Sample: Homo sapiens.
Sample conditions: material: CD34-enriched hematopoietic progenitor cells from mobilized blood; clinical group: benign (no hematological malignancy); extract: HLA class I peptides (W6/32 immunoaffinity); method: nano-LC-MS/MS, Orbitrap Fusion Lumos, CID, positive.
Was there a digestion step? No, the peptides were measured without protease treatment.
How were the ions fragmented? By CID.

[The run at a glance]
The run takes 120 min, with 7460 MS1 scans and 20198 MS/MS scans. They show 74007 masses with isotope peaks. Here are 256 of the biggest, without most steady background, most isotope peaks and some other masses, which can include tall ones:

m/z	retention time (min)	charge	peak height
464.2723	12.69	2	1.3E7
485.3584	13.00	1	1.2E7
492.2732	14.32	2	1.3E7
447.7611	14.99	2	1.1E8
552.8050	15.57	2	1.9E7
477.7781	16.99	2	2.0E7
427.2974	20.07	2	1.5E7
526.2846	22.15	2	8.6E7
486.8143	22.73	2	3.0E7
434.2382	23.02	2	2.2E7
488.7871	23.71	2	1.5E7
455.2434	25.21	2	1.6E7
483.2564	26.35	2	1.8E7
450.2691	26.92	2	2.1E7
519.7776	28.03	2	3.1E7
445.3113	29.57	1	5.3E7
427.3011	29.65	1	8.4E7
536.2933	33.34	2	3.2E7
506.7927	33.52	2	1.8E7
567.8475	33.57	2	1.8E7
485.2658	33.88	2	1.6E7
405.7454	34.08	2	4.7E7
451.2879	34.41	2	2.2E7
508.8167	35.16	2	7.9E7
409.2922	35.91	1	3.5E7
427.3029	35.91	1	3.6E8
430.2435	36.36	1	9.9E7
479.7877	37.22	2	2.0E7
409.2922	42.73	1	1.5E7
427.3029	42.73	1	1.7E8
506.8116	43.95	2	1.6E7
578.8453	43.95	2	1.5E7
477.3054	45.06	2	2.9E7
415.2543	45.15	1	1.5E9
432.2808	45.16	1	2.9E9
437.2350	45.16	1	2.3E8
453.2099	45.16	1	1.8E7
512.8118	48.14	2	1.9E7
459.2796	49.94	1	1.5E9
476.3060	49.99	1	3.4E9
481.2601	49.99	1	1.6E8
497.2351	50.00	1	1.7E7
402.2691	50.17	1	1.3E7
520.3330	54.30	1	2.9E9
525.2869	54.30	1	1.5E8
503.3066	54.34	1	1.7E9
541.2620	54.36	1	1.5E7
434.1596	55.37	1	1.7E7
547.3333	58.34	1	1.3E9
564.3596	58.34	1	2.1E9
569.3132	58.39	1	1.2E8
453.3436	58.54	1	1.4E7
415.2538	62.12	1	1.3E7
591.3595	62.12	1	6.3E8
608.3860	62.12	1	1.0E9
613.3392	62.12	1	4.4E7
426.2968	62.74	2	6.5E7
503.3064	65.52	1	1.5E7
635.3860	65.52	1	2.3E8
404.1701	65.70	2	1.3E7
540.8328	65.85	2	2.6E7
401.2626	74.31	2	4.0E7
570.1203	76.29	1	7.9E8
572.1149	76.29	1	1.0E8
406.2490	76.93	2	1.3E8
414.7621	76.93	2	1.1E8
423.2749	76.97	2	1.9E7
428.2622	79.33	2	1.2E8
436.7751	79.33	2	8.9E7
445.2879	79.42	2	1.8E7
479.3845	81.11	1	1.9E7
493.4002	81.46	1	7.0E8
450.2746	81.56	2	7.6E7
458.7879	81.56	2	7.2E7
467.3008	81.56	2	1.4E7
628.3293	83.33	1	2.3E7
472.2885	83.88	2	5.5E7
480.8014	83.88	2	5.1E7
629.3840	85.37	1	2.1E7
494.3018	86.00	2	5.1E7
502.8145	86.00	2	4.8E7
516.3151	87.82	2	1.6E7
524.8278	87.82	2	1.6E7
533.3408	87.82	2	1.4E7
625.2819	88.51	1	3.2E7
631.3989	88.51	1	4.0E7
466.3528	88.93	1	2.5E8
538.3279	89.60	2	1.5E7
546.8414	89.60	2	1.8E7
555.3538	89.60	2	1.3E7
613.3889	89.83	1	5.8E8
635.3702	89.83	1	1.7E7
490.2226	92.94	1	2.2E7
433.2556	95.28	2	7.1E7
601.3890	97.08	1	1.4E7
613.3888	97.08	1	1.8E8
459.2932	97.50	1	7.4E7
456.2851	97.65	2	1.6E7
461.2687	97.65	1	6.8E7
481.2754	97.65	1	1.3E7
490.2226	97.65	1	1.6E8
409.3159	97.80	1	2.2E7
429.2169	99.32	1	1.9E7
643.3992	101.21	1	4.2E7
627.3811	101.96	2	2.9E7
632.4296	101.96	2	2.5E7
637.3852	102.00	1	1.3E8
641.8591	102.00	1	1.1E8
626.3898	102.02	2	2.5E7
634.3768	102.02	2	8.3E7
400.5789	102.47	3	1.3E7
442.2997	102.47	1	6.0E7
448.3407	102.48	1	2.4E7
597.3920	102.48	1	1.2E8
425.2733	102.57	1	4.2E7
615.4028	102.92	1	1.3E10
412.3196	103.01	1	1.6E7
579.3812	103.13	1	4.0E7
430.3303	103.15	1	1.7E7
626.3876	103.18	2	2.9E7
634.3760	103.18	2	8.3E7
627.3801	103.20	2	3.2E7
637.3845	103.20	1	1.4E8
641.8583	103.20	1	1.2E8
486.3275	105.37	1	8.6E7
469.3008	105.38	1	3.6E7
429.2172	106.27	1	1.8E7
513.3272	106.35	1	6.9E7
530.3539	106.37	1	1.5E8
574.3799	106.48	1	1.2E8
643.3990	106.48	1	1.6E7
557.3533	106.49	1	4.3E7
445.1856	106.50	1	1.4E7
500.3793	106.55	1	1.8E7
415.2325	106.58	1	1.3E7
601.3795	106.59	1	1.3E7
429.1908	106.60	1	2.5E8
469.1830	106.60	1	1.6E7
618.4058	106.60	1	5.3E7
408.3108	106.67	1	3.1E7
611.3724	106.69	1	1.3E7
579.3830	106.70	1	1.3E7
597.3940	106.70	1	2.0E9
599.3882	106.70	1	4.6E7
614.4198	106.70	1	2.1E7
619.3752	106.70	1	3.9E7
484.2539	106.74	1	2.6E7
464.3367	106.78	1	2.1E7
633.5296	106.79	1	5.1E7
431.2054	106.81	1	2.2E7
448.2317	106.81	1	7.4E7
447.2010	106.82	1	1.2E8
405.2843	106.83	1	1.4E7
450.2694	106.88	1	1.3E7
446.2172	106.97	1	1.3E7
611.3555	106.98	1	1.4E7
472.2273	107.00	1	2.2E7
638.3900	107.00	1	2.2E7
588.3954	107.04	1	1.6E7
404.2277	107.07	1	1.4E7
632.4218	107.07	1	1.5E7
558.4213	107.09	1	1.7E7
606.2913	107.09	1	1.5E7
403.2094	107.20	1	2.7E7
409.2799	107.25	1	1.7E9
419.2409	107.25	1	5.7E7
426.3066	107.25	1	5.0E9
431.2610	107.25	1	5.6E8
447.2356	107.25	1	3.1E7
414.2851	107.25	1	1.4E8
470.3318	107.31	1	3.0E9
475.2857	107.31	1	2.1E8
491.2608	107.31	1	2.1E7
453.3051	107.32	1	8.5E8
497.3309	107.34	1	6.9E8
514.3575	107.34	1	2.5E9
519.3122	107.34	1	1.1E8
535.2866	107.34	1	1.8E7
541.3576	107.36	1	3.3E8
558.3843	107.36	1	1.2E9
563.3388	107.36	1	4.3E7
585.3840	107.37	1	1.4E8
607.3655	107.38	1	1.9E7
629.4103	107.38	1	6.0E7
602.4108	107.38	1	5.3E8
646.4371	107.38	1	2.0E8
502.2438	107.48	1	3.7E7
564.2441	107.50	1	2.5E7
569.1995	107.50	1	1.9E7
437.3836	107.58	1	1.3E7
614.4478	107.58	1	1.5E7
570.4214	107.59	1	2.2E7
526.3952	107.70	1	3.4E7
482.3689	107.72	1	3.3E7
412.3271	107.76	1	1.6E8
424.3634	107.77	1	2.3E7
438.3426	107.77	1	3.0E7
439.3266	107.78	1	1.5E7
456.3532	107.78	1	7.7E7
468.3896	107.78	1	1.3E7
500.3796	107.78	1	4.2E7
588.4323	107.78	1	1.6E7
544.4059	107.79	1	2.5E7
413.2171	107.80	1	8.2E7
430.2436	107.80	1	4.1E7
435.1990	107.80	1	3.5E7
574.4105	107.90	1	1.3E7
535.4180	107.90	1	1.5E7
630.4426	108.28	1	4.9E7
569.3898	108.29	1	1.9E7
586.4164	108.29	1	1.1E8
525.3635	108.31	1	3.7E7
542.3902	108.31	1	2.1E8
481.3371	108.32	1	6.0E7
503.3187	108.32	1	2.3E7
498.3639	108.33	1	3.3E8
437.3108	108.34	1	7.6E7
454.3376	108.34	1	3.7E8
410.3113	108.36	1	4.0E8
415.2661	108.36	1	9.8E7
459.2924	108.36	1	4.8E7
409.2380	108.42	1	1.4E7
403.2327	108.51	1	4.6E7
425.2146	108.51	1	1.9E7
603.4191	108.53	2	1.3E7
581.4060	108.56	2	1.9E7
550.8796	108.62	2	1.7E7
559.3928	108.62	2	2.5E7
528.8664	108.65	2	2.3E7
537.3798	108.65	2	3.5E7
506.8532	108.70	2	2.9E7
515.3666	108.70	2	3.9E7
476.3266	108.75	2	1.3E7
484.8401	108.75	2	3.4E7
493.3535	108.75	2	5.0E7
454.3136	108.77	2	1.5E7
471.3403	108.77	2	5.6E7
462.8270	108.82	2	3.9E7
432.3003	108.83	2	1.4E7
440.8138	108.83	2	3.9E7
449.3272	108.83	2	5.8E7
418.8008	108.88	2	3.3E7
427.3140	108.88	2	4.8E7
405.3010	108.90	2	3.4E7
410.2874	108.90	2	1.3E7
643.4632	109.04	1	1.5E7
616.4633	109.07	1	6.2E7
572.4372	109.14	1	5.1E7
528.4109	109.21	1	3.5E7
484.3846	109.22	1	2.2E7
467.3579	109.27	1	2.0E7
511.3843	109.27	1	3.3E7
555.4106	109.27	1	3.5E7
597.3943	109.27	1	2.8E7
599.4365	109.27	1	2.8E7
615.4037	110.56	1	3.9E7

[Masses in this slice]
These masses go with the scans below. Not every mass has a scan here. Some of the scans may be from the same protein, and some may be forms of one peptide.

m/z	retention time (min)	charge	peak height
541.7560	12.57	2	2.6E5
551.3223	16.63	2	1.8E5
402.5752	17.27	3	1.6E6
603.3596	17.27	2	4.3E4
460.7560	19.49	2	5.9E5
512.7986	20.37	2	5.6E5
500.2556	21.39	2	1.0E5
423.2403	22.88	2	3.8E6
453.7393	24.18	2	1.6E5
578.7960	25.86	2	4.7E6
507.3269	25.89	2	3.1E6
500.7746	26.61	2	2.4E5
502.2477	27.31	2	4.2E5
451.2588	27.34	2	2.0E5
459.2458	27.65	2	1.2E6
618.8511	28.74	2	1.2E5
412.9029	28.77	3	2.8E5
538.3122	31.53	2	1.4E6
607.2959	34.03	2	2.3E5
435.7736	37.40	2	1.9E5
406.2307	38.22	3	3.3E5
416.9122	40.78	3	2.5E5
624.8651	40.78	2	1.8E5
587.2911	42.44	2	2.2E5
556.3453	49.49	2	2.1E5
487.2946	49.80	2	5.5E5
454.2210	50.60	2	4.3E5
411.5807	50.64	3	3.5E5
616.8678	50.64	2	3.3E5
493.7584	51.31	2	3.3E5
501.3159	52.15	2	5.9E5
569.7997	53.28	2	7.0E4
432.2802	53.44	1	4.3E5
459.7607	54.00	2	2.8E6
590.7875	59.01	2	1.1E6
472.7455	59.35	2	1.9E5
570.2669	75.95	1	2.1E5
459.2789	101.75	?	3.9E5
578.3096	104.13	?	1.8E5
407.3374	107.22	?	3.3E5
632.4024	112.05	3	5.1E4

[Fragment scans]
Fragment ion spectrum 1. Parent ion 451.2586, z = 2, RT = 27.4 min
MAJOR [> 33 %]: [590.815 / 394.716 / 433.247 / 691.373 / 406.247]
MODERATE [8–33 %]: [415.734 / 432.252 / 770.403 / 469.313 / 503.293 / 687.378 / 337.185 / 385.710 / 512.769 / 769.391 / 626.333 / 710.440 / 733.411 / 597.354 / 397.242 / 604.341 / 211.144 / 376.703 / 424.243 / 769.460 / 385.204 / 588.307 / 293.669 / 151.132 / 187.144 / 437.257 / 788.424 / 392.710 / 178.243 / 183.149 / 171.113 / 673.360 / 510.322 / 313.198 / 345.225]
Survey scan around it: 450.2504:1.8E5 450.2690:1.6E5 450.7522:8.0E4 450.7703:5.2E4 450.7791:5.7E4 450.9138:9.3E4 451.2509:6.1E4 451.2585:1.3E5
Suggested sequence: LPSTASGRL
Confidence in the match: 99%
From: Casein kinase I isoform delta (CSNK1D, P48730)
Assignments: y_3+ = 345.23 | y_4+ = 432.25 | y_5+ = 503.29 | y_6+ = 604.34 | y_7+ = 691.37 | y_8+ = 788.42 | y_8++ = 394.72 | b_2+ = 211.14 | b_8++ = 385.71 | y_6-H2O++ = 293.67 | y_7-H2O+ = 673.36 | y_7-H2O++ = 337.19 | b_8-H2O++ = 376.70 | a_2+ = 183.15

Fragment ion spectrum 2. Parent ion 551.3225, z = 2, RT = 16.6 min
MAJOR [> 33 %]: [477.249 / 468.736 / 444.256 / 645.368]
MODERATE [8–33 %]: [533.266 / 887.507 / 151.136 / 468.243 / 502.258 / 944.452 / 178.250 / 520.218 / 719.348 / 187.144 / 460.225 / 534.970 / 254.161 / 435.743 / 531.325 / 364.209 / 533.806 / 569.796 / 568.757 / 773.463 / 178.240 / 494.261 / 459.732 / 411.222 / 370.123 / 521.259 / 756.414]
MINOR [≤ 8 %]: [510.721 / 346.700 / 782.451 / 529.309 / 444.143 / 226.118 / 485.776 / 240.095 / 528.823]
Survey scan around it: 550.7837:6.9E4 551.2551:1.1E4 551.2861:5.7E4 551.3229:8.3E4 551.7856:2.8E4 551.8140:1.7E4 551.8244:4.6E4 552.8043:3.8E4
Suggested sequence: TINKNARATL
Confidence in the match: 99%
From: Large ribosomal subunit protein eL28 (RPL28, P46779)
Assignments: y_5+ = 531.33 | y_6+ = 645.37 | y_7+ = 773.46 | y_8+ = 887.51 | y_8++ = 444.26 | b_9++ = 485.78 | y_8-NH3++ = 435.74 | a_2+ = 187.14

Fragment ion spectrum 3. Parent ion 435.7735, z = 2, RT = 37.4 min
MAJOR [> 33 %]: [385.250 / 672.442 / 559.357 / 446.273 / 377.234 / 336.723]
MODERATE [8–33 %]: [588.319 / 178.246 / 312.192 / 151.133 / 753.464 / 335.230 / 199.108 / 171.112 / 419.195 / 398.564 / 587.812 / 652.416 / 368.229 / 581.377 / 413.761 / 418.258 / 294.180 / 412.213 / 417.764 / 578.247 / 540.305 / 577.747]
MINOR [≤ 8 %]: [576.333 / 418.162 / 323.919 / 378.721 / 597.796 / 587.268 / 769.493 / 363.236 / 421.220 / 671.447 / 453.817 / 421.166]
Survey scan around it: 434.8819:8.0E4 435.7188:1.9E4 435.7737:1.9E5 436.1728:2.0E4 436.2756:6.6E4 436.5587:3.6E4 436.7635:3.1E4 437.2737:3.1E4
Suggested sequence: TPLLRATV
Confidence in the match: 99%
From: Septin-9 (SEPTIN9, Q9UHD8)
Assignments: y_4+ = 446.27 | y_5+ = 559.36 | y_6+ = 672.44 | y_6++ = 336.72 | y_7+ = 769.49 | y_7++ = 385.25 | b_2+ = 199.11 | b_3+ = 312.19 | b_5+ = 581.38 | b_6+ = 652.42 | b_7+ = 753.46 | b_7++ = 377.23 | b_3-H2O+ = 294.18 | b_7-H2O++ = 368.23 | a_2+ = 171.11

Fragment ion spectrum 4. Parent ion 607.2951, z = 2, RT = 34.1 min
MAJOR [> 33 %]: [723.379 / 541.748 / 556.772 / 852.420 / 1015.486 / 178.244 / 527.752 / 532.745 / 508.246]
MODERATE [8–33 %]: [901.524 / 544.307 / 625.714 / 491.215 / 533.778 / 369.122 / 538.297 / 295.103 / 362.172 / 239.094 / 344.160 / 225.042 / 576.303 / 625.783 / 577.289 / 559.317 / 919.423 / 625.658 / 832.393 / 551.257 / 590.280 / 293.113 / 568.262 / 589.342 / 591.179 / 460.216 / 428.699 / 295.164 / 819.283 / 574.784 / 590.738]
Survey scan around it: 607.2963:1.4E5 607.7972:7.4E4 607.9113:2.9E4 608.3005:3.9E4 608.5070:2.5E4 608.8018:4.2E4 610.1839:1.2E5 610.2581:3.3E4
Suggested sequence: TPYEGQRSYL
Confidence in the match: 99%
From: Regulator of nonsense transcripts 1 (UPF1, Q92900)
Assignments: y_2+ = 295.16 | y_4+ = 538.30 | y_6+ = 723.38 | y_7+ = 852.42 | y_8+ = 1015.49 | y_8++ = 508.25 | y_9++ = 556.77 | b_3+ = 362.17 | b_4+ = 491.22 | b_7+ = 832.39 | b_8+ = 919.42 | b_8++ = 460.22 | b_9++ = 541.75 | b_3-H2O+ = 344.16 | b_9-H2O++ = 532.75 | internal YE = 293.11

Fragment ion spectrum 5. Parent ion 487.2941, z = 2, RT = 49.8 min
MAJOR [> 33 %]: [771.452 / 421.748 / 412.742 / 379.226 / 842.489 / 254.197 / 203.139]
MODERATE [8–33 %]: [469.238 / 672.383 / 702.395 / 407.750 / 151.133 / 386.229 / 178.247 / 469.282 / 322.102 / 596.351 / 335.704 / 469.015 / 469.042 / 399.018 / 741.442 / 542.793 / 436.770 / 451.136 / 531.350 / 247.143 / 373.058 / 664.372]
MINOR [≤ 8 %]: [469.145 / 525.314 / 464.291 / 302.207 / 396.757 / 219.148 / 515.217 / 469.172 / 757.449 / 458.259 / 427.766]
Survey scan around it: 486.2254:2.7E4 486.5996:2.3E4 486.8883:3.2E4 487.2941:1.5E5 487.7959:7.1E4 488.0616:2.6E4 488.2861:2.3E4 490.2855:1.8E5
Suggested sequence: TPARVFVAL
Confidence in the match: 99%
From: RIMS-binding protein 3A (RIMBP3, Q9UFD9) (or a close relative)
Assignments: y_2+ = 203.14 | y_3+ = 302.21 | y_8++ = 436.77 | b_5+ = 525.31 | b_6+ = 672.38 | b_7+ = 771.45 | b_7++ = 386.23 | b_8+ = 842.49 | b_8++ = 421.75 | b_8-H2O++ = 412.74 | internal VF-CO = 219.15 | internal VF = 247.14

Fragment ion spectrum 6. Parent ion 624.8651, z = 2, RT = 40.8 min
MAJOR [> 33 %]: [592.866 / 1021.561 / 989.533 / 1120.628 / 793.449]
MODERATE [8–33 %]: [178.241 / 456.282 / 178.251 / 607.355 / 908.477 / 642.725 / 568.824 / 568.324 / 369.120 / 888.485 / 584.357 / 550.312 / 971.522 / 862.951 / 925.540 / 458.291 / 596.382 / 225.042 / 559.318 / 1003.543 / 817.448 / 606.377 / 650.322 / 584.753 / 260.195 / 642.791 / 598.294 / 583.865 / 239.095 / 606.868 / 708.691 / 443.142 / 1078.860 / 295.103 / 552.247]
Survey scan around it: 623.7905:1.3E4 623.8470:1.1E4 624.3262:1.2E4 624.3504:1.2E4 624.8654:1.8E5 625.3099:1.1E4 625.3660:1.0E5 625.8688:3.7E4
Suggested sequence: KVLDTIM(+15.99)ATKL
Confidence in the match: 99%
From: Protein mono-ADP-ribosyltransferase PARP14 (PARP14, Q460N5)
Assignments: y_2+ = 260.20 | y_7+ = 793.45 | y_8+ = 908.48 | y_9+ = 1021.56 | y_10+ = 1120.63 | b_4+ = 456.28 | b_7+ = 817.45 | b_8+ = 888.49 | b_9+ = 989.53 | b_10++ = 559.32 | y_9-H2O+ = 1003.54 | b_9-CH4SO+ = 925.54 | b_9-H2O+ = 971.52 | b_10-H2O++ = 550.31 | parent-CH4SO++ = 592.87

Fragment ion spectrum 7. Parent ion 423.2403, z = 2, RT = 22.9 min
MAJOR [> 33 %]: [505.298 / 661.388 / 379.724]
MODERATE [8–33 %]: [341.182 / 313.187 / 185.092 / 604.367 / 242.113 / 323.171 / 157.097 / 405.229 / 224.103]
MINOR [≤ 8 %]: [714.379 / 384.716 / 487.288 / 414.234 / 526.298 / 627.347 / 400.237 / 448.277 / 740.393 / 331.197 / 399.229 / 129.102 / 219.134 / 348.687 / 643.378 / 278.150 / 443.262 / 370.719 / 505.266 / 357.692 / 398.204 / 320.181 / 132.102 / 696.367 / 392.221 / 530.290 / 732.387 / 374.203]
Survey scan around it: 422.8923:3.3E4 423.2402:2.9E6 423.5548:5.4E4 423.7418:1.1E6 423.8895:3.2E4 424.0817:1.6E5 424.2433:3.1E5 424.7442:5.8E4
Suggested sequence: SPGVGKTSL
Confidence in the match: 99%
From: Midasin (MDN1, Q9NU22)
Assignments: y_1+ = 132.10 | y_2+ = 219.13 | y_3+ = 320.18 | y_4+ = 448.28 | y_5+ = 505.30 | y_6+ = 604.37 | y_7+ = 661.39 | y_7++ = 331.20 | y_8++ = 379.72 | b_2+ = 185.09 | b_3+ = 242.11 | b_4+ = 341.18 | b_5+ = 398.20 | b_6+ = 526.30 | b_7+ = 627.35 | b_8+ = 714.38 | b_8++ = 357.69 | y_5-H2O+ = 487.29 | y_7-H2O+ = 643.38 | y_8-H2O++ = 370.72 | b_3-H2O+ = 224.10 | b_4-H2O+ = 323.17 | b_8-H2O+ = 696.37 | b_8-H2O++ = 348.69 | a_2+ = 157.10 | a_4+ = 313.19 | parent-H2O++ = 414.23 | internal GKTS = 374.20

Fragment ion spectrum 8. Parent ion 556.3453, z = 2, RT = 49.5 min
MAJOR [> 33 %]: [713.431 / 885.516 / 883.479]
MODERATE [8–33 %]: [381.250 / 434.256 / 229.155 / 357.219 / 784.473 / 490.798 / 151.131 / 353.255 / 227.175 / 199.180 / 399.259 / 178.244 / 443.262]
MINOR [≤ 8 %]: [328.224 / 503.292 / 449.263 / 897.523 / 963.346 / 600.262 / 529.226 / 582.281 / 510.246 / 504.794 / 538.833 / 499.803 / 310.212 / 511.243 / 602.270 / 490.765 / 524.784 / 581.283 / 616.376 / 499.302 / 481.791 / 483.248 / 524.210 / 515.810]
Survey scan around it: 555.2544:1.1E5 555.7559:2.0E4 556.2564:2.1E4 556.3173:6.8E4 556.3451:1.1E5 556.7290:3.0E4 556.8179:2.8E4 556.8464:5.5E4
Suggested sequence: ILTAPLSQRL
Confidence in the match: 99%
From: Midasin (MDN1, Q9NU22)
Assignments: y_4+ = 503.29 | y_5+ = 616.38 | y_6+ = 713.43 | y_6++ = 357.22 | y_7+ = 784.47 | y_8+ = 885.52 | y_8++ = 443.26 | y_9++ = 499.80 | b_2+ = 227.18 | b_3+ = 328.22 | b_4+ = 399.26 | b_9++ = 490.80 | y_8-H2O++ = 434.26 | b_3-H2O+ = 310.21 | b_4-H2O+ = 381.25 | b_9-H2O++ = 481.79 | a_2+ = 199.18

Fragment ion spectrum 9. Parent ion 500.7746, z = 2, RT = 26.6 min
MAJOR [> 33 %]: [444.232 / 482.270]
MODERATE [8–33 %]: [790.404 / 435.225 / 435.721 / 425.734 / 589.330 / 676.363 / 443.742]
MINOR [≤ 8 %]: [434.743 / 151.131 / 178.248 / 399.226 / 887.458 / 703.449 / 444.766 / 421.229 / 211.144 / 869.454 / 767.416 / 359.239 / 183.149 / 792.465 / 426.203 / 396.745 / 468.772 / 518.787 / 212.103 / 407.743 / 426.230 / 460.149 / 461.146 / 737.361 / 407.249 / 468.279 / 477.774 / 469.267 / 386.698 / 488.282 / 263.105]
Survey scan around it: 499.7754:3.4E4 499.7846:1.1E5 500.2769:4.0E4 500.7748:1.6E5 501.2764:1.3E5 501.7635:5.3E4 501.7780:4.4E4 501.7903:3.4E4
Suggested sequence: LPNSTERAI
Confidence in the match: 99%
From: Poly(rC)-binding protein 1 (PCBP1, Q15365) (or a close relative)
Assignments: y_3+ = 359.24 | y_4+ = 488.28 | y_5+ = 589.33 | y_6+ = 676.36 | y_7+ = 790.40 | y_8+ = 887.46 | y_8++ = 444.23 | b_2+ = 211.14 | b_8+ = 869.45 | b_8++ = 435.23 | y_7-H2O++ = 386.70 | y_8-NH3++ = 435.72 | a_2+ = 183.15 | internal PN = 212.10

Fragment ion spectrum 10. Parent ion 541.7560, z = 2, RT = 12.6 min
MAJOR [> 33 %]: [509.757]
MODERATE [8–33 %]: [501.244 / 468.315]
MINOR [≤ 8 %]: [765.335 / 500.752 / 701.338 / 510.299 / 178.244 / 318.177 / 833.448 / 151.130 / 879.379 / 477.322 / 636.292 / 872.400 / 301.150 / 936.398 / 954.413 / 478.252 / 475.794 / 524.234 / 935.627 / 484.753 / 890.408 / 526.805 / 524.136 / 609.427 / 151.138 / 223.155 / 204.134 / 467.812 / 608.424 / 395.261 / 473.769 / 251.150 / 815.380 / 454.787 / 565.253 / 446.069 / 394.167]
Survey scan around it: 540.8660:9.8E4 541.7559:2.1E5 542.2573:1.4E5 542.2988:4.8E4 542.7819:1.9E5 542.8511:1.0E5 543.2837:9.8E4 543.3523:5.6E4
Suggested sequence: RM(+15.99)FNAENGK
Confidence in the match: 90%
From: Transaldolase (TALDO1, P37837)
Assignments: y_2+ = 204.13 | y_3+ = 318.18 | b_4+ = 565.25 | b_5+ = 636.29 | b_6+ = 765.34 | b_7+ = 879.38 | b_8+ = 936.40 | y_3-NH3+ = 301.15 | b_6-CH4SO+ = 701.34 | b_7-CH4SO+ = 815.38 | b_8-CH4SO+ = 872.40 | parent-CH4SO++ = 509.76

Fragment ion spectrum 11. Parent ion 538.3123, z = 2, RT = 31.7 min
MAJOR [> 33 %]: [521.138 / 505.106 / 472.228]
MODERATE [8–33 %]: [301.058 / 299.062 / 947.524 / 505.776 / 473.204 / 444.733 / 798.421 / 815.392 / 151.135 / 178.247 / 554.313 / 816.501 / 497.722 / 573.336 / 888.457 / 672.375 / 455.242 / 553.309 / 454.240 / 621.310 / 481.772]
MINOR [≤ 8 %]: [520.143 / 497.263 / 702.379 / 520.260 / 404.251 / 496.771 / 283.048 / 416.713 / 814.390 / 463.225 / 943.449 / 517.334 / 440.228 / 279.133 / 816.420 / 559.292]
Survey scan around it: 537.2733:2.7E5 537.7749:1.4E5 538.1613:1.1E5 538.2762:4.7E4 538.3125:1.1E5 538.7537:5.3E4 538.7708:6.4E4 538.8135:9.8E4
Suggested sequence: KMAEVIGSKL
Confidence in the match: 90%
From: Midasin (MDN1, Q9NU22)
Assignments: y_4+ = 404.25 | y_5+ = 517.33 | y_9+ = 947.52 | b_5+ = 559.29 | b_6+ = 672.38 | b_8-H2O+ = 798.42

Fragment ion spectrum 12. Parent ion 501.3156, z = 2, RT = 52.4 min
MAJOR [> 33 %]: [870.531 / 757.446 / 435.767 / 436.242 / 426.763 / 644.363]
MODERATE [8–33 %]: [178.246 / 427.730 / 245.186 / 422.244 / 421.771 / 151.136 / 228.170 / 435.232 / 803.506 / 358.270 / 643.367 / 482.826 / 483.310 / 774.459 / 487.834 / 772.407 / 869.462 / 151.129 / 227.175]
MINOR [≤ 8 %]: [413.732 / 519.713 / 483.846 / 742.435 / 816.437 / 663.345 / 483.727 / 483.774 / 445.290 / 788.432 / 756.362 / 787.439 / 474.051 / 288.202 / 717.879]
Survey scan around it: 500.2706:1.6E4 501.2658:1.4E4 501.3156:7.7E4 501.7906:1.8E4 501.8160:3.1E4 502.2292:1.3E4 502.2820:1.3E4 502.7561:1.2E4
Suggested sequence: VKTDTVLIL
Confidence in the match: 90%
From: Calcyclin-binding protein (CACYBP, Q9HB71)
Assignments: y_2+ = 245.19 | y_3+ = 358.27 | y_7+ = 774.46 | b_2+ = 228.17 | b_6+ = 644.36 | b_7+ = 757.45 | b_8+ = 870.53 | b_8++ = 435.77 | y_2-H2O+ = 227.18 | b_8-H2O++ = 426.76

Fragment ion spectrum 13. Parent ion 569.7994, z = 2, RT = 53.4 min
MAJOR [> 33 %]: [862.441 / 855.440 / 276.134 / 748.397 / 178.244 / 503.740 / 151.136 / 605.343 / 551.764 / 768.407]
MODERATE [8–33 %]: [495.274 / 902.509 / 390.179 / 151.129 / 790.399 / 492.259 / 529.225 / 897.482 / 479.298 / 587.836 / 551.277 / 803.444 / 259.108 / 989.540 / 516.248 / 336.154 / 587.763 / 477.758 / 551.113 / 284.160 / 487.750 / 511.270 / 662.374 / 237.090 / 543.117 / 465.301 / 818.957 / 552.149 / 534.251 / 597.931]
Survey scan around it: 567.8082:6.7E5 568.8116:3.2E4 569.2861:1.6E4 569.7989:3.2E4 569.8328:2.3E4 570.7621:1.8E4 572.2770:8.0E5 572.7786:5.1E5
Suggested sequence: SPVSYLRVSM
Confidence in the match: 99%
From: Nuclear pore membrane glycoprotein 210 (NUP210, Q8TEM1)
Assignments: y_2+ = 237.09 | y_3+ = 336.15 | y_4+ = 492.26 | y_5+ = 605.34 | y_6+ = 768.41 | y_7+ = 855.44 | y_8++ = 477.76 | b_3+ = 284.16 | b_5+ = 534.25 | b_7+ = 803.44 | b_8+ = 902.51 | b_9+ = 989.54 | b_9++ = 495.27 | b_5-H2O+ = 516.25
Probable second peptide in the scan: FQNPFRSEL [z=2] - b_2+ = 276.13 | b_3+ = 390.18 | y_6+ = 748.40 | b_6+ = 790.40 | y_7+ = 862.44

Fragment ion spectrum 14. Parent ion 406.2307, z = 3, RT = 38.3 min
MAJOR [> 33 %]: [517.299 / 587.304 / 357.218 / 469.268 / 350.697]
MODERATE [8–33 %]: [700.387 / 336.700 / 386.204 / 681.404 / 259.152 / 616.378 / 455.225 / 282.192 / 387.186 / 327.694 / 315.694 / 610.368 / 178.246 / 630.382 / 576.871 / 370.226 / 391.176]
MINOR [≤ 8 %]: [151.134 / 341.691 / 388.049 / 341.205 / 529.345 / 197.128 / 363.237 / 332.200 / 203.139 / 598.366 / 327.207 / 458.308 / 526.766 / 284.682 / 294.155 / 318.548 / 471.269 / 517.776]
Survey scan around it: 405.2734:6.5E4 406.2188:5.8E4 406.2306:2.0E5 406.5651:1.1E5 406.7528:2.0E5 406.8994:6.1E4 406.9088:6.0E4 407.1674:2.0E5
Suggested sequence: KTLDEILQEK
Confidence in the match: 90%
From: Cyclin-dependent kinase 11A (CDK11A, Q9UQ88) (or a close relative)
Assignments: y_4+ = 517.30 | y_4++ = 259.15 | y_5+ = 630.38 | y_5++ = 315.69 | b_5+ = 587.30 | b_5++ = 294.16 | b_6+ = 700.39 | b_6++ = 350.70 | b_8++ = 471.27 | y_3-H2O+ = 386.20 | y_3-NH3+ = 387.19 | b_6-H2O++ = 341.69

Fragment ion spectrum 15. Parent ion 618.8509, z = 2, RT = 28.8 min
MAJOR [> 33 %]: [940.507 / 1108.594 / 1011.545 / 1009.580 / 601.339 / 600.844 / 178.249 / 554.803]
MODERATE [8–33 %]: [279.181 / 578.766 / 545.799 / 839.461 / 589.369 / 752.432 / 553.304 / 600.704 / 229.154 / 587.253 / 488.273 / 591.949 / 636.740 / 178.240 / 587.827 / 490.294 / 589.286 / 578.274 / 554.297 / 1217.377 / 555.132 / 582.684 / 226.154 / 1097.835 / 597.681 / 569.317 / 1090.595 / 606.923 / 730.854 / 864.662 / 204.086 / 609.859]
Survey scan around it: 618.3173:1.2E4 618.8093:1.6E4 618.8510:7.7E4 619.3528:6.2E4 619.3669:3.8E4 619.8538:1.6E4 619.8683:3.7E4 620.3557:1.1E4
Suggested sequence: KPATSYVRTTI
Confidence in the match: 99%
From: Large ribosomal subunit protein eL28 (RPL28, P46779)
Assignments: y_4+ = 490.29 | y_5+ = 589.37 | y_6+ = 752.43 | y_7+ = 839.46 | y_8+ = 940.51 | y_9+ = 1011.55 | y_10+ = 1108.59 | y_10++ = 554.80 | b_2+ = 226.15 | b_10++ = 553.30 | y_10-H2O+ = 1090.60 | y_10-H2O++ = 545.80 | b_3-H2O+ = 279.18

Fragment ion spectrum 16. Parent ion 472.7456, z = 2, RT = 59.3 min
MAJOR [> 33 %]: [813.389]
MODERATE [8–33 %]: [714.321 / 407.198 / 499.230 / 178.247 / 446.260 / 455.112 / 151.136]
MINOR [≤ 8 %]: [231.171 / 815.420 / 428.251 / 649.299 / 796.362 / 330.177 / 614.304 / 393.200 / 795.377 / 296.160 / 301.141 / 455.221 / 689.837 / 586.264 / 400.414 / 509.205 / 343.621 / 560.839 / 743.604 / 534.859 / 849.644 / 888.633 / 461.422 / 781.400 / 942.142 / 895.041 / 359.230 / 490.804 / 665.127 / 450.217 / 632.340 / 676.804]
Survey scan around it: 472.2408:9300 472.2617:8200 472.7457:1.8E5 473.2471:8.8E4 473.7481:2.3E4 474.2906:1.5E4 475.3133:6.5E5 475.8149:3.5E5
Suggested sequence: APGSWSQVL
Confidence in the match: 99%
From: tRNA (cytidine(32)/guanosine(34)-2'-O)-methyltransferase (FTSJ1, Q9UET6)
Assignments: y_2+ = 231.17 | y_3+ = 359.23 | y_4+ = 446.26 | y_5+ = 632.34 | b_5+ = 499.23 | b_6+ = 586.26 | b_7+ = 714.32 | b_8+ = 813.39 | y_4-H2O+ = 428.25 | b_8-H2O+ = 795.38 | b_8-NH3+ = 796.36

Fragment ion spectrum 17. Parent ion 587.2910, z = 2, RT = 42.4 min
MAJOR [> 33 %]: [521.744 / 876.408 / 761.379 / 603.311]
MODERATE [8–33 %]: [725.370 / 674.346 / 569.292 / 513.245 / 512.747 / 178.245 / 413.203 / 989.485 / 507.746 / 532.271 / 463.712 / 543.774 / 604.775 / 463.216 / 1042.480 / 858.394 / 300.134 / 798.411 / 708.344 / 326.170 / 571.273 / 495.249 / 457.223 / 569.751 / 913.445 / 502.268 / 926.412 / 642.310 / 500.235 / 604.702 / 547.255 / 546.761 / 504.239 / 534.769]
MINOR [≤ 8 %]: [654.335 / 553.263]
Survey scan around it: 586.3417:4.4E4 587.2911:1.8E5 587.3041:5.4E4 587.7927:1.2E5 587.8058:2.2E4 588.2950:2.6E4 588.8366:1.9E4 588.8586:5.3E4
Suggested sequence: SPLDSAARDEL
Confidence in the match: 99%
From: Procollagen galactosyltransferase 1 (COLGALT1, Q8NBJ5)
Assignments: y_4+ = 532.27 | y_5+ = 603.31 | y_6+ = 674.35 | y_7+ = 761.38 | y_8+ = 876.41 | y_9+ = 989.49 | y_9++ = 495.25 | y_10++ = 543.77 | b_4+ = 413.20 | b_5+ = 500.24 | b_6+ = 571.27 | b_7+ = 642.31 | b_8+ = 798.41 | b_9+ = 913.45 | b_9++ = 457.22 | b_10+ = 1042.48 | b_10++ = 521.74 | y_8-H2O+ = 858.39 | y_10-H2O++ = 534.77 | b_6-H2O+ = 553.26 | internal PLD = 326.17

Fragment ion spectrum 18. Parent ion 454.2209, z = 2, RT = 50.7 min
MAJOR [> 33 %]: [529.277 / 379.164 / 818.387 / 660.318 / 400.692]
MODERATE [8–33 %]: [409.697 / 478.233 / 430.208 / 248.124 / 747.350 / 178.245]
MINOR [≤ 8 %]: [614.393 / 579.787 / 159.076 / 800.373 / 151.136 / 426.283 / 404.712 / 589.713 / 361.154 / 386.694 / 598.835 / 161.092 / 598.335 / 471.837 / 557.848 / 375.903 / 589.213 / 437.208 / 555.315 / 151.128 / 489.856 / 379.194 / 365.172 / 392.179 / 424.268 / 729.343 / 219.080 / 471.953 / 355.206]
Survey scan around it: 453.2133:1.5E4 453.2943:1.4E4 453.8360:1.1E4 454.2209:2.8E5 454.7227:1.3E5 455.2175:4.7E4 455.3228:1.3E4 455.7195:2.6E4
Suggested sequence: APNFVMSAA
Confidence in the match: 99%
From: Neutrophil elastase (ELANE, P08246)
Assignments: y_2+ = 161.09 | y_3+ = 248.12 | y_4+ = 379.16 | y_5+ = 478.23 | b_4+ = 430.21 | b_5+ = 529.28 | b_6+ = 660.32 | b_7+ = 747.35 | b_8+ = 818.39 | y_4-H2O+ = 361.15 | b_7-H2O+ = 729.34 | b_8-H2O+ = 800.37 | internal SA = 159.08 | internal MS = 219.08

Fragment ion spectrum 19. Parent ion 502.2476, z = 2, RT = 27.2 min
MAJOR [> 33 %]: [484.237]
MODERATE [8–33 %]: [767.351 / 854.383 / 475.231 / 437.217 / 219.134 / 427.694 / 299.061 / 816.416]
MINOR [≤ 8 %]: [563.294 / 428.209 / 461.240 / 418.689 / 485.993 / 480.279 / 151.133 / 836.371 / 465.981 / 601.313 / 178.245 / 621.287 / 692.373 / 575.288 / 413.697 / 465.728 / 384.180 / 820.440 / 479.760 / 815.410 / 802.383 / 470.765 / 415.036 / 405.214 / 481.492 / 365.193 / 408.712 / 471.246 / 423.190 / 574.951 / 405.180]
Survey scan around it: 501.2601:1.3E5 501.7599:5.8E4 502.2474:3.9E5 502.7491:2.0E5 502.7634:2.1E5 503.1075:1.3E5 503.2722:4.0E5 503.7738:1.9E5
Suggested sequence: EPRPTGM(+15.99)SL
Confidence in the match: 90%
From: Coiled-coil domain-containing protein 117 (CCDC117, Q8IWD4)
Assignments: y_2+ = 219.13 | y_4+ = 423.19 | y_6+ = 621.29 | y_4-H2O+ = 405.18 | b_3-H2O+ = 365.19 | b_5-H2O+ = 563.29 | b_7-H2O+ = 767.35 | b_7-H2O++ = 384.18 | b_8-H2O+ = 854.38 | b_8-H2O++ = 427.69

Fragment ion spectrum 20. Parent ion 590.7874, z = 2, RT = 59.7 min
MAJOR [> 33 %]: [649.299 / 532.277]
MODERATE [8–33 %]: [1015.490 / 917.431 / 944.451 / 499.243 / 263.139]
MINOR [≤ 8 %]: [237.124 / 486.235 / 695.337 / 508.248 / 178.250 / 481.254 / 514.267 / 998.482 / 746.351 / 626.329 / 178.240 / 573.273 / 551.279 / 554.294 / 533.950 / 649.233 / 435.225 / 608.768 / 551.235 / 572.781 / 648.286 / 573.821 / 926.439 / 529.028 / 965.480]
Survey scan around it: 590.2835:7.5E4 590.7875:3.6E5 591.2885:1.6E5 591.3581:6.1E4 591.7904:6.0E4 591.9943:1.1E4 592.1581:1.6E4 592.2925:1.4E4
Suggested sequence: YPPQYPPTAF
Confidence in the match: 99%
From: Phospholipid scramblase 1 (PLSCR1, O15162)
Assignments: y_2+ = 237.12 | y_4+ = 435.23 | y_5+ = 532.28 | y_6+ = 695.34 | b_4+ = 486.24 | b_5+ = 649.30 | b_6+ = 746.35 | b_8+ = 944.45 | b_9+ = 1015.49 | y_5-H2O+ = 514.27 | b_8-H2O+ = 926.44

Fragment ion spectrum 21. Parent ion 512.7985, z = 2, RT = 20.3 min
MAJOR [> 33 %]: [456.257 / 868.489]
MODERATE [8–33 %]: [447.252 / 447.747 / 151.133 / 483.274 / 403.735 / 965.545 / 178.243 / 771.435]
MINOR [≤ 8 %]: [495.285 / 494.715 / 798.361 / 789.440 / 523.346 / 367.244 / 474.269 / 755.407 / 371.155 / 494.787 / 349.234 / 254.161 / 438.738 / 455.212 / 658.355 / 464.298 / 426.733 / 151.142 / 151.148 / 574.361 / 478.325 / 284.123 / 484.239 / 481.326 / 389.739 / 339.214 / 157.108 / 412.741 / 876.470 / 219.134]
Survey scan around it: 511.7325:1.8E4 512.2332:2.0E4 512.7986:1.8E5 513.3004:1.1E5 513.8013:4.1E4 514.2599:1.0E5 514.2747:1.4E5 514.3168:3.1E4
Suggested sequence: RPLRPGESL
Confidence in the match: 99%
From: E3 ubiquitin-protein ligase NEURL1B (NEURL1B, A8MQ27)
Assignments: y_2+ = 219.13 | y_6+ = 658.36 | y_7+ = 771.44 | y_8+ = 868.49 | b_2+ = 254.16 | b_3+ = 367.24 | b_4+ = 523.35 | b_6++ = 339.21 | b_7++ = 403.74 | b_8++ = 447.25 | y_5-H2O+ = 484.24 | b_3-H2O+ = 349.23 | b_7-NH3+ = 789.44 | b_8-NH3+ = 876.47 | b_8-NH3++ = 438.74 | internal PGE = 284.12 | internal PGES = 371.16 | internal PLRP = 464.30

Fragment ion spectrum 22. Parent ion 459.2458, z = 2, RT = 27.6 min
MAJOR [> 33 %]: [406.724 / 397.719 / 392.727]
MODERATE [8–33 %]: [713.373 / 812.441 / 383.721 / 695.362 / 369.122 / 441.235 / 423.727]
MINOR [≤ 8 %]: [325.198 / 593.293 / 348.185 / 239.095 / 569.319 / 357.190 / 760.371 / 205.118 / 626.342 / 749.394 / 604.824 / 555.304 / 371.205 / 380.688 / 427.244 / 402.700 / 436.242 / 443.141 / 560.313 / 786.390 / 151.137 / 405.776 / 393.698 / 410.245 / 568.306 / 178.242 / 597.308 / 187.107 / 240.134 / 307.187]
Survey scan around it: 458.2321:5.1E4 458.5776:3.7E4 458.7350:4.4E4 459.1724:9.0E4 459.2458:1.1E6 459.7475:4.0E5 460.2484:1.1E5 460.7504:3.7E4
Suggested sequence: APRPFGSVS
Confidence in the match: 99%
From: PDZ and LIM domain protein 5 (PDLIM5, Q96HC4)
Assignments: y_2+ = 205.12 | y_6+ = 593.29 | y_7+ = 749.39 | y_8++ = 423.73 | b_3+ = 325.20 | b_5+ = 569.32 | b_6+ = 626.34 | b_7+ = 713.37 | b_7++ = 357.19 | b_8+ = 812.44 | b_8++ = 406.72 | y_2-H2O+ = 187.11 | b_3-H2O+ = 307.19 | b_7-H2O+ = 695.36 | b_7-H2O++ = 348.19 | b_8-H2O++ = 397.72 | internal PRPFG = 555.30

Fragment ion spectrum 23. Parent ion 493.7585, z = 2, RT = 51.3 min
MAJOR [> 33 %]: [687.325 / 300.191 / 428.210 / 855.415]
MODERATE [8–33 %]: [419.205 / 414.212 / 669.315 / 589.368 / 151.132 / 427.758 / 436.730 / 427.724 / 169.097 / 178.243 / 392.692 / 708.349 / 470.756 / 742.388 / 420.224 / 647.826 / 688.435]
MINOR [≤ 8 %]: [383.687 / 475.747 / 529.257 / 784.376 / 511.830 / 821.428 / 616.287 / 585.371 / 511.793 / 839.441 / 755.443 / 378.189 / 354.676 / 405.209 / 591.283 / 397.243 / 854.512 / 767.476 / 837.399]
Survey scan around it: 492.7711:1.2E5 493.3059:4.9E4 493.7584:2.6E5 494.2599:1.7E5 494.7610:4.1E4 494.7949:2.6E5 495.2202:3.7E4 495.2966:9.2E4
Suggested sequence: FPFHSAPAL
Confidence in the match: 99%
From: F-box-like/WD repeat-containing protein TBL1Y (TBL1Y, Q9BQ87) (or a close relative)
Assignments: y_3+ = 300.19 | y_7+ = 742.39 | y_8+ = 839.44 | y_8++ = 420.22 | b_4+ = 529.26 | b_5+ = 616.29 | b_6+ = 687.33 | b_7+ = 784.38 | b_7++ = 392.69 | b_8+ = 855.42 | b_8++ = 428.21 | y_8-H2O+ = 821.43 | b_6-H2O+ = 669.32 | b_7-H2O++ = 383.69 | b_8-H2O+ = 837.40 | b_8-H2O++ = 419.21 | internal AP = 169.10

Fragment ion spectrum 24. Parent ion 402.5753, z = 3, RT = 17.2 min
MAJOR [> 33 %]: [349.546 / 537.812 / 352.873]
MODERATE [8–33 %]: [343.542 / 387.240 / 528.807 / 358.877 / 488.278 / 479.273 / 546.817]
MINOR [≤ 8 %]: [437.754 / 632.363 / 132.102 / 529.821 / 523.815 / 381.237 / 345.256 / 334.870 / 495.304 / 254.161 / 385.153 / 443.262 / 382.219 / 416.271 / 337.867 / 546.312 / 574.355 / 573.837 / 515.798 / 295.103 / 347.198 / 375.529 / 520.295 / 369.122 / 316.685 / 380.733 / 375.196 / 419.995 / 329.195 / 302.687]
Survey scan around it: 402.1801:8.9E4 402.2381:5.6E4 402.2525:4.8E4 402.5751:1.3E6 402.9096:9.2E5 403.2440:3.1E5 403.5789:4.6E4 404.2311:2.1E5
Suggested sequence: RPQLHKNTVL
Confidence in the match: 99%
From: E3 ubiquitin/ISG15 ligase TRIM25 (TRIM25, Q14258)
Assignments: y_1+ = 132.10 | y_5+ = 574.36 | b_2+ = 254.16 | b_3+ = 382.22 | b_4+ = 495.30 | b_5+ = 632.36 | b_5++ = 316.69 | b_6++ = 380.73 | b_7++ = 437.75 | b_8++ = 488.28 | b_9++ = 537.81 | b_8-H2O++ = 479.27 | b_9-H2O++ = 528.81 | internal KNTV = 443.26

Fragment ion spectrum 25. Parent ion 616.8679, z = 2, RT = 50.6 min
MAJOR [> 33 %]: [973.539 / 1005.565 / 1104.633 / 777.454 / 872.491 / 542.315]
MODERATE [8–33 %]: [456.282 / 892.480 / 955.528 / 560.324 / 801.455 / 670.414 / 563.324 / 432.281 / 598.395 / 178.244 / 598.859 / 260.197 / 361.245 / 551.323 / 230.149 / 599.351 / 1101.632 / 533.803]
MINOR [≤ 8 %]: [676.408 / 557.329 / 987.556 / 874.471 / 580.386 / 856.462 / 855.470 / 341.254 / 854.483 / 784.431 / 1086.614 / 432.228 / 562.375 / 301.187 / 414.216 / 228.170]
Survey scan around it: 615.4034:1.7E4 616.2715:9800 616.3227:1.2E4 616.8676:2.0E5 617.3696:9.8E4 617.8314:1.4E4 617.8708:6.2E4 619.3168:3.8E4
Compared with scan 6, the neutral mass is about 15.99 Da lighter. Recurring here: scan 6's b_4+ and y_2+. Shifted by that mass, divided by the ion's charge: that scan's b_7+ to 801.46, b_8+ to 872.49, b_9+ to 973.54, b_10++ to 551.32, y_7+ to 777.45.
Suggested sequence: KVLDTIMATKL
Confidence in the match: 99%
From: Protein mono-ADP-ribosyltransferase PARP14 (PARP14, Q460N5)
Assignments: y_2+ = 260.20 | y_3+ = 361.25 | y_4+ = 432.28 | y_5+ = 563.32 | y_6+ = 676.41 | y_7+ = 777.45 | y_8+ = 892.48 | y_9+ = 1005.57 | y_10+ = 1104.63 | b_2+ = 228.17 | b_3+ = 341.25 | b_4+ = 456.28 | b_5+ = 557.33 | b_6+ = 670.41 | b_7+ = 801.46 | b_8+ = 872.49 | b_9+ = 973.54 | b_10+ = 1101.63 | b_10++ = 551.32 | y_8-H2O+ = 874.47 | y_9-H2O+ = 987.56 | y_10-H2O+ = 1086.61 | b_7-NH3+ = 784.43 | b_8-H2O+ = 854.48 | b_8-NH3+ = 855.47 | b_9-H2O+ = 955.53 | b_10-H2O++ = 542.32 | internal TK = 230.15 | internal ATK = 301.19 | internal MATK = 432.23

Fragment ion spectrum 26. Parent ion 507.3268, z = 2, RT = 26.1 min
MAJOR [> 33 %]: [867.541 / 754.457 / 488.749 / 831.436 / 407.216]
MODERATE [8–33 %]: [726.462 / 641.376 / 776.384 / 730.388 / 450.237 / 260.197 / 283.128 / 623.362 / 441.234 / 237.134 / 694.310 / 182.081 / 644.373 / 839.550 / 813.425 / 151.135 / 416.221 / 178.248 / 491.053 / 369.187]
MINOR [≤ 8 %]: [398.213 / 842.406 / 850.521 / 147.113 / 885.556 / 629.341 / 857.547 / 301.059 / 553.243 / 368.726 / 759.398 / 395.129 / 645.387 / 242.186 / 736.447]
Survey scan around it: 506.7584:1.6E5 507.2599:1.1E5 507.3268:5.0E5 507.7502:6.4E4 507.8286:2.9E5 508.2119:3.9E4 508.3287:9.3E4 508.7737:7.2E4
Suggested sequence: RLVQGSILK
Confidence in the match: 65%
Close rivals: RLGNSLLLK (30%)
From: Proliferating cell nuclear antigen (PCNA, P12004), if the peptide is right
Assignments, taking the likeliest candidate: y_1+ = 147.11 | y_2+ = 260.20 | y_6+ = 645.39 | y_8+ = 857.55 | b_6+ = 641.38 | b_7+ = 754.46 | b_8+ = 867.54 | y_2-H2O+ = 242.19 | b_6-H2O+ = 623.36 | b_7-H2O+ = 736.45 | b_7-H2O++ = 368.73 | b_8-NH3+ = 850.52 | a_7+ = 726.46 | a_8+ = 839.55

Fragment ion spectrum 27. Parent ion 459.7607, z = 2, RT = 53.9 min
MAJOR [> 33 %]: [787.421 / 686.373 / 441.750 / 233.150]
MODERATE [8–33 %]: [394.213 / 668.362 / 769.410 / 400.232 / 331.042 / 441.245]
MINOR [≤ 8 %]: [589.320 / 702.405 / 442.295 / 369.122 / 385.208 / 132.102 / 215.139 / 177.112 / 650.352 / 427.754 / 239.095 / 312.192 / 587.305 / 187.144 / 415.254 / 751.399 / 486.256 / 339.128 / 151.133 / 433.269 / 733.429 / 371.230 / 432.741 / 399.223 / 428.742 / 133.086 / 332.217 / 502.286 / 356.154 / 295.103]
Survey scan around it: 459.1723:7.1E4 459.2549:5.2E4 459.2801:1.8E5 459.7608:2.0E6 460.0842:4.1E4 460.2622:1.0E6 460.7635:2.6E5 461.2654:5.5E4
Suggested sequence: TPLSSTVTL
Confidence in the match: 99%
From: Proliferating cell nuclear antigen (PCNA, P12004)
Assignments: y_1+ = 132.10 | y_2+ = 233.15 | y_3+ = 332.22 | y_4+ = 433.27 | b_3+ = 312.19 | b_4+ = 399.22 | b_5+ = 486.26 | b_6+ = 587.31 | b_7+ = 686.37 | b_8+ = 787.42 | y_2-H2O+ = 215.14 | y_4-H2O+ = 415.25 | y_5-H2O+ = 502.29 | y_6-H2O+ = 589.32 | y_7-H2O+ = 702.41 | b_7-H2O+ = 668.36 | b_8-H2O+ = 769.41 | a_4+ = 371.23 | internal PLSS = 385.21

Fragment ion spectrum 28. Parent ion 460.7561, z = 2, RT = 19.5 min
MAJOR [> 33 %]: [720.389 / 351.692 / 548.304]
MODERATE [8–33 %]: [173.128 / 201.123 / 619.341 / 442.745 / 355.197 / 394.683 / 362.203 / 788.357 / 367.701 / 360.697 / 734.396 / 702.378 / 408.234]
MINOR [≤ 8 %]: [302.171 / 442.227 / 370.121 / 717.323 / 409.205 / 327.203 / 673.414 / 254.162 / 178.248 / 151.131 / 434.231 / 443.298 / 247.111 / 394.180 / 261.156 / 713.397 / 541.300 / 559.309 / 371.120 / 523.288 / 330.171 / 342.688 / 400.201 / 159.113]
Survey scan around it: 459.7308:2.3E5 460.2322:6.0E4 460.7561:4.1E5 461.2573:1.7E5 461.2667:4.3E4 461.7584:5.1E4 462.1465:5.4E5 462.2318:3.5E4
Suggested sequence: SLTASVTNK
Confidence in the match: 99%
From: Nuclear pore membrane glycoprotein 210 (NUP210, Q8TEM1)
Assignments: y_2+ = 261.16 | y_3+ = 362.20 | y_5+ = 548.30 | y_6+ = 619.34 | y_7+ = 720.39 | y_7++ = 360.70 | b_2+ = 201.12 | b_3+ = 302.17 | b_6+ = 559.31 | y_7-H2O+ = 702.38 | y_7-H2O++ = 351.69 | y_8-H2O++ = 408.23 | b_4-H2O+ = 355.20 | b_5-H2O+ = 442.23 | b_6-H2O+ = 541.30 | a_2+ = 173.13

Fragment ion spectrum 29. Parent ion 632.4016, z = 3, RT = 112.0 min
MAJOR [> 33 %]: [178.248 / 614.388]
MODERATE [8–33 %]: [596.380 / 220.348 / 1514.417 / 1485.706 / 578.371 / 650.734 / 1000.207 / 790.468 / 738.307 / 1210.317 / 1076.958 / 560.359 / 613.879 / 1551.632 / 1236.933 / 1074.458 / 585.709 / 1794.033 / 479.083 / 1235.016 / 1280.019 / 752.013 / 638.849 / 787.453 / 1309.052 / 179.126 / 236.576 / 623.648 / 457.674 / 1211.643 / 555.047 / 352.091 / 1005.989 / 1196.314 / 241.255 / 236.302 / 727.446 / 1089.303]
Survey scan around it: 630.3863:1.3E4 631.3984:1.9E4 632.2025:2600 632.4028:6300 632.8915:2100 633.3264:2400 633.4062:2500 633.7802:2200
Suggested sequence: no confident match

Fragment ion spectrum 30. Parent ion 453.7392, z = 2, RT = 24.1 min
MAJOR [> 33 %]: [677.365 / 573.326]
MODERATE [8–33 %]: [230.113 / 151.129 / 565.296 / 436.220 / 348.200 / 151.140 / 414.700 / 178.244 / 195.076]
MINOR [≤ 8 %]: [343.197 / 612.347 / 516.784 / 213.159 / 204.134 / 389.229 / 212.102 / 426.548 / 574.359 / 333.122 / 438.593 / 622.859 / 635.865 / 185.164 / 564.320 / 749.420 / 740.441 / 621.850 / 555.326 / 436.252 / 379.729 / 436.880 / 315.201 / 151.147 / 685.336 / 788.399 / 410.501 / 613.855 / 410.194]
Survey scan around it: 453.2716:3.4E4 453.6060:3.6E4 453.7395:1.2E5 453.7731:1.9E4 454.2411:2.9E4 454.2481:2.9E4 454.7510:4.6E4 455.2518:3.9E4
Suggested sequence: TQCGSLIGK
Confidence in the match: 90%
From: Poly(rC)-binding protein 1 (PCBP1, Q15365)
Assignments: y_2+ = 204.13 | y_6+ = 574.36 | y_7+ = 677.37 | b_2+ = 230.11 | b_3+ = 333.12 | y_8-NH3+ = 788.40 | b_2-H2O+ = 212.10 | b_7-H2O+ = 685.34

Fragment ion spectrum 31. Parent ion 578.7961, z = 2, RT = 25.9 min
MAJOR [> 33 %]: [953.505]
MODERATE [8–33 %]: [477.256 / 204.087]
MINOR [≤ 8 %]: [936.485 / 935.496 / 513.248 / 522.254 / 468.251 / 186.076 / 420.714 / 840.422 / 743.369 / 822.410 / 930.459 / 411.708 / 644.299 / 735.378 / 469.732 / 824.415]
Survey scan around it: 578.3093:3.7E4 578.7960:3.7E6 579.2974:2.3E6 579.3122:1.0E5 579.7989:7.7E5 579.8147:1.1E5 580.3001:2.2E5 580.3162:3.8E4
Suggested sequence: LPDQEQLNSL
Confidence in the match: 60%
From: Protein diaphanous homolog 3 (DIAPH3, Q9NSV4), if the peptide is right
Assignments: b_7+ = 824.42

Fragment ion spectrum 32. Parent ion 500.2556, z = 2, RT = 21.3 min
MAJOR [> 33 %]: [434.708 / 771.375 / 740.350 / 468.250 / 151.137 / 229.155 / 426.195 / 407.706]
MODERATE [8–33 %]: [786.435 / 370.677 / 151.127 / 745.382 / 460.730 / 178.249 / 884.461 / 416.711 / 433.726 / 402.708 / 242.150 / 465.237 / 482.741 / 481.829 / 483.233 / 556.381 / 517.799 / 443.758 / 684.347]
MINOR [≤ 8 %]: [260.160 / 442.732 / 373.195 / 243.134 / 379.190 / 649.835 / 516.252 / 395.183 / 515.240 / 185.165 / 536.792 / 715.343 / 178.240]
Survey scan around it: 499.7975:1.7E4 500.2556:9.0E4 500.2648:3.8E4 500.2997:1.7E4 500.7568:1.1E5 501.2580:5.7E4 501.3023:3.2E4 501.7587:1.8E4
Suggested sequence: M(+15.99)PRGGPQQL
Confidence in the match: 90%
From: RIMS-binding protein 3A (RIMBP3, Q9UFD9) (or a close relative)
Assignments: y_2+ = 260.16 | b_5+ = 515.24 | b_7+ = 740.35 | b_7++ = 370.68 | b_8++ = 434.71 | y_2-H2O+ = 242.15 | y_2-NH3+ = 243.13 | y_4-NH3+ = 468.25 | b_8-NH3++ = 426.20

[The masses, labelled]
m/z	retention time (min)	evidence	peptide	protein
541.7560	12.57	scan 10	RM(+15.99)FNAENGK	TALDO1
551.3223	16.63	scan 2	TINKNARATL	RPL28
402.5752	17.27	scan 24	RPQLHKNTVL	TRIM25
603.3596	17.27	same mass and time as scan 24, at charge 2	RPQLHKNTVL	TRIM25
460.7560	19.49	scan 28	SLTASVTNK	NUP210
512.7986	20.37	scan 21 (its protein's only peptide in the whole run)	RPLRPGESL	NEURL1B (rests on one peptide)
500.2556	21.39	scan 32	M(+15.99)PRGGPQQL	RIMBP3 (or a close relative)
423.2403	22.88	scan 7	SPGVGKTSL	MDN1
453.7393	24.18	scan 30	TQCGSLIGK	PCBP1
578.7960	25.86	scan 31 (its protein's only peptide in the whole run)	LPDQEQLNSL (uncertain)	DIAPH3, if the peptide is right (rests on one peptide)
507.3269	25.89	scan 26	RLVQGSILK (uncertain)	PCNA, if the peptide is right
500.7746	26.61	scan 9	LPNSTERAI	PCBP1 (or a close relative)
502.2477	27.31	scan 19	EPRPTGM(+15.99)SL	CCDC117
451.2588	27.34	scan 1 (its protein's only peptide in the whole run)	LPSTASGRL	CSNK1D (rests on one peptide)
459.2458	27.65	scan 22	APRPFGSVS	PDLIM5
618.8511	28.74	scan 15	KPATSYVRTTI	RPL28
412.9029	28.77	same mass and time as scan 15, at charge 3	KPATSYVRTTI	RPL28
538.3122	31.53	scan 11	KMAEVIGSKL	MDN1
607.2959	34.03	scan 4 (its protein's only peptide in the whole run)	TPYEGQRSYL	UPF1 (rests on one peptide)
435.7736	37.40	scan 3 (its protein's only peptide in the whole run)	TPLLRATV	SEPTIN9 (rests on one peptide)
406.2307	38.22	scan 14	KTLDEILQEK	CDK11A (or a close relative)
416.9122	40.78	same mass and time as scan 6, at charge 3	KVLDTIM(+15.99)ATKL	PARP14
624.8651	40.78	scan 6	KVLDTIM(+15.99)ATKL	PARP14
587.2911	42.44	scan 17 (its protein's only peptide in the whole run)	SPLDSAARDEL	COLGALT1 (rests on one peptide)
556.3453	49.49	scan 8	ILTAPLSQRL	MDN1
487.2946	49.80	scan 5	TPARVFVAL	RIMBP3 (or a close relative)
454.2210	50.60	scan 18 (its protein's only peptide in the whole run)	APNFVMSAA	ELANE (rests on one peptide)
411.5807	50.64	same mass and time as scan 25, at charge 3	KVLDTIMATKL	PARP14
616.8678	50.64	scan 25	KVLDTIMATKL	PARP14
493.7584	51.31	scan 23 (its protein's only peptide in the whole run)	FPFHSAPAL	TBL1Y (or a close relative) (rests on one peptide)
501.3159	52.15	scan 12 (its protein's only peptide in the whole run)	VKTDTVLIL	CACYBP (rests on one peptide)
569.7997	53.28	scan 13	SPVSYLRVSM	NUP210
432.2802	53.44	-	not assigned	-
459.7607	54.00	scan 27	TPLSSTVTL	PCNA
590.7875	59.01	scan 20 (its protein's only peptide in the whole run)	YPPQYPPTAF	PLSCR1 (rests on one peptide)
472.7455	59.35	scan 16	APGSWSQVL	FTSJ1
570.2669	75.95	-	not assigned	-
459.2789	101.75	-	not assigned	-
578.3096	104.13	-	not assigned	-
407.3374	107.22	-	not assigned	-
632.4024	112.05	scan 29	not assigned	-

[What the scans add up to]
- Scans 2 and 15: 2 peptides of Large ribosomal subunit protein eL28 (RPL28, P46779). These scans cover residues 72-90 of its 137 residues.
- Scans 5 and 32: 2 peptides of RIMS-binding protein 3A (RIMBP3, Q9UFD9). These scans cover residues 1438-1446 and 1452-1460 of its 1639 residues. Each could also come from a close relative.
- Scans 7, 8 and 11: 3 peptides of Midasin (MDN1, Q9NU22). These scans cover residues 592-601, 1754-1762 and 5318-5327 of its 5596 residues.
- Scans 9 and 30: 2 peptides of Poly(rC)-binding protein 1 (PCBP1, Q15365). These scans cover residues 107-115 and 138-146 of its 356 residues. 1 of the peptides could also come from a close relative.
- Scans 13 and 28: 2 peptides of Nuclear pore membrane glycoprotein 210 (NUP210, Q8TEM1). These scans cover residues 1055-1063 and 1372-1381 of its 1887 residues.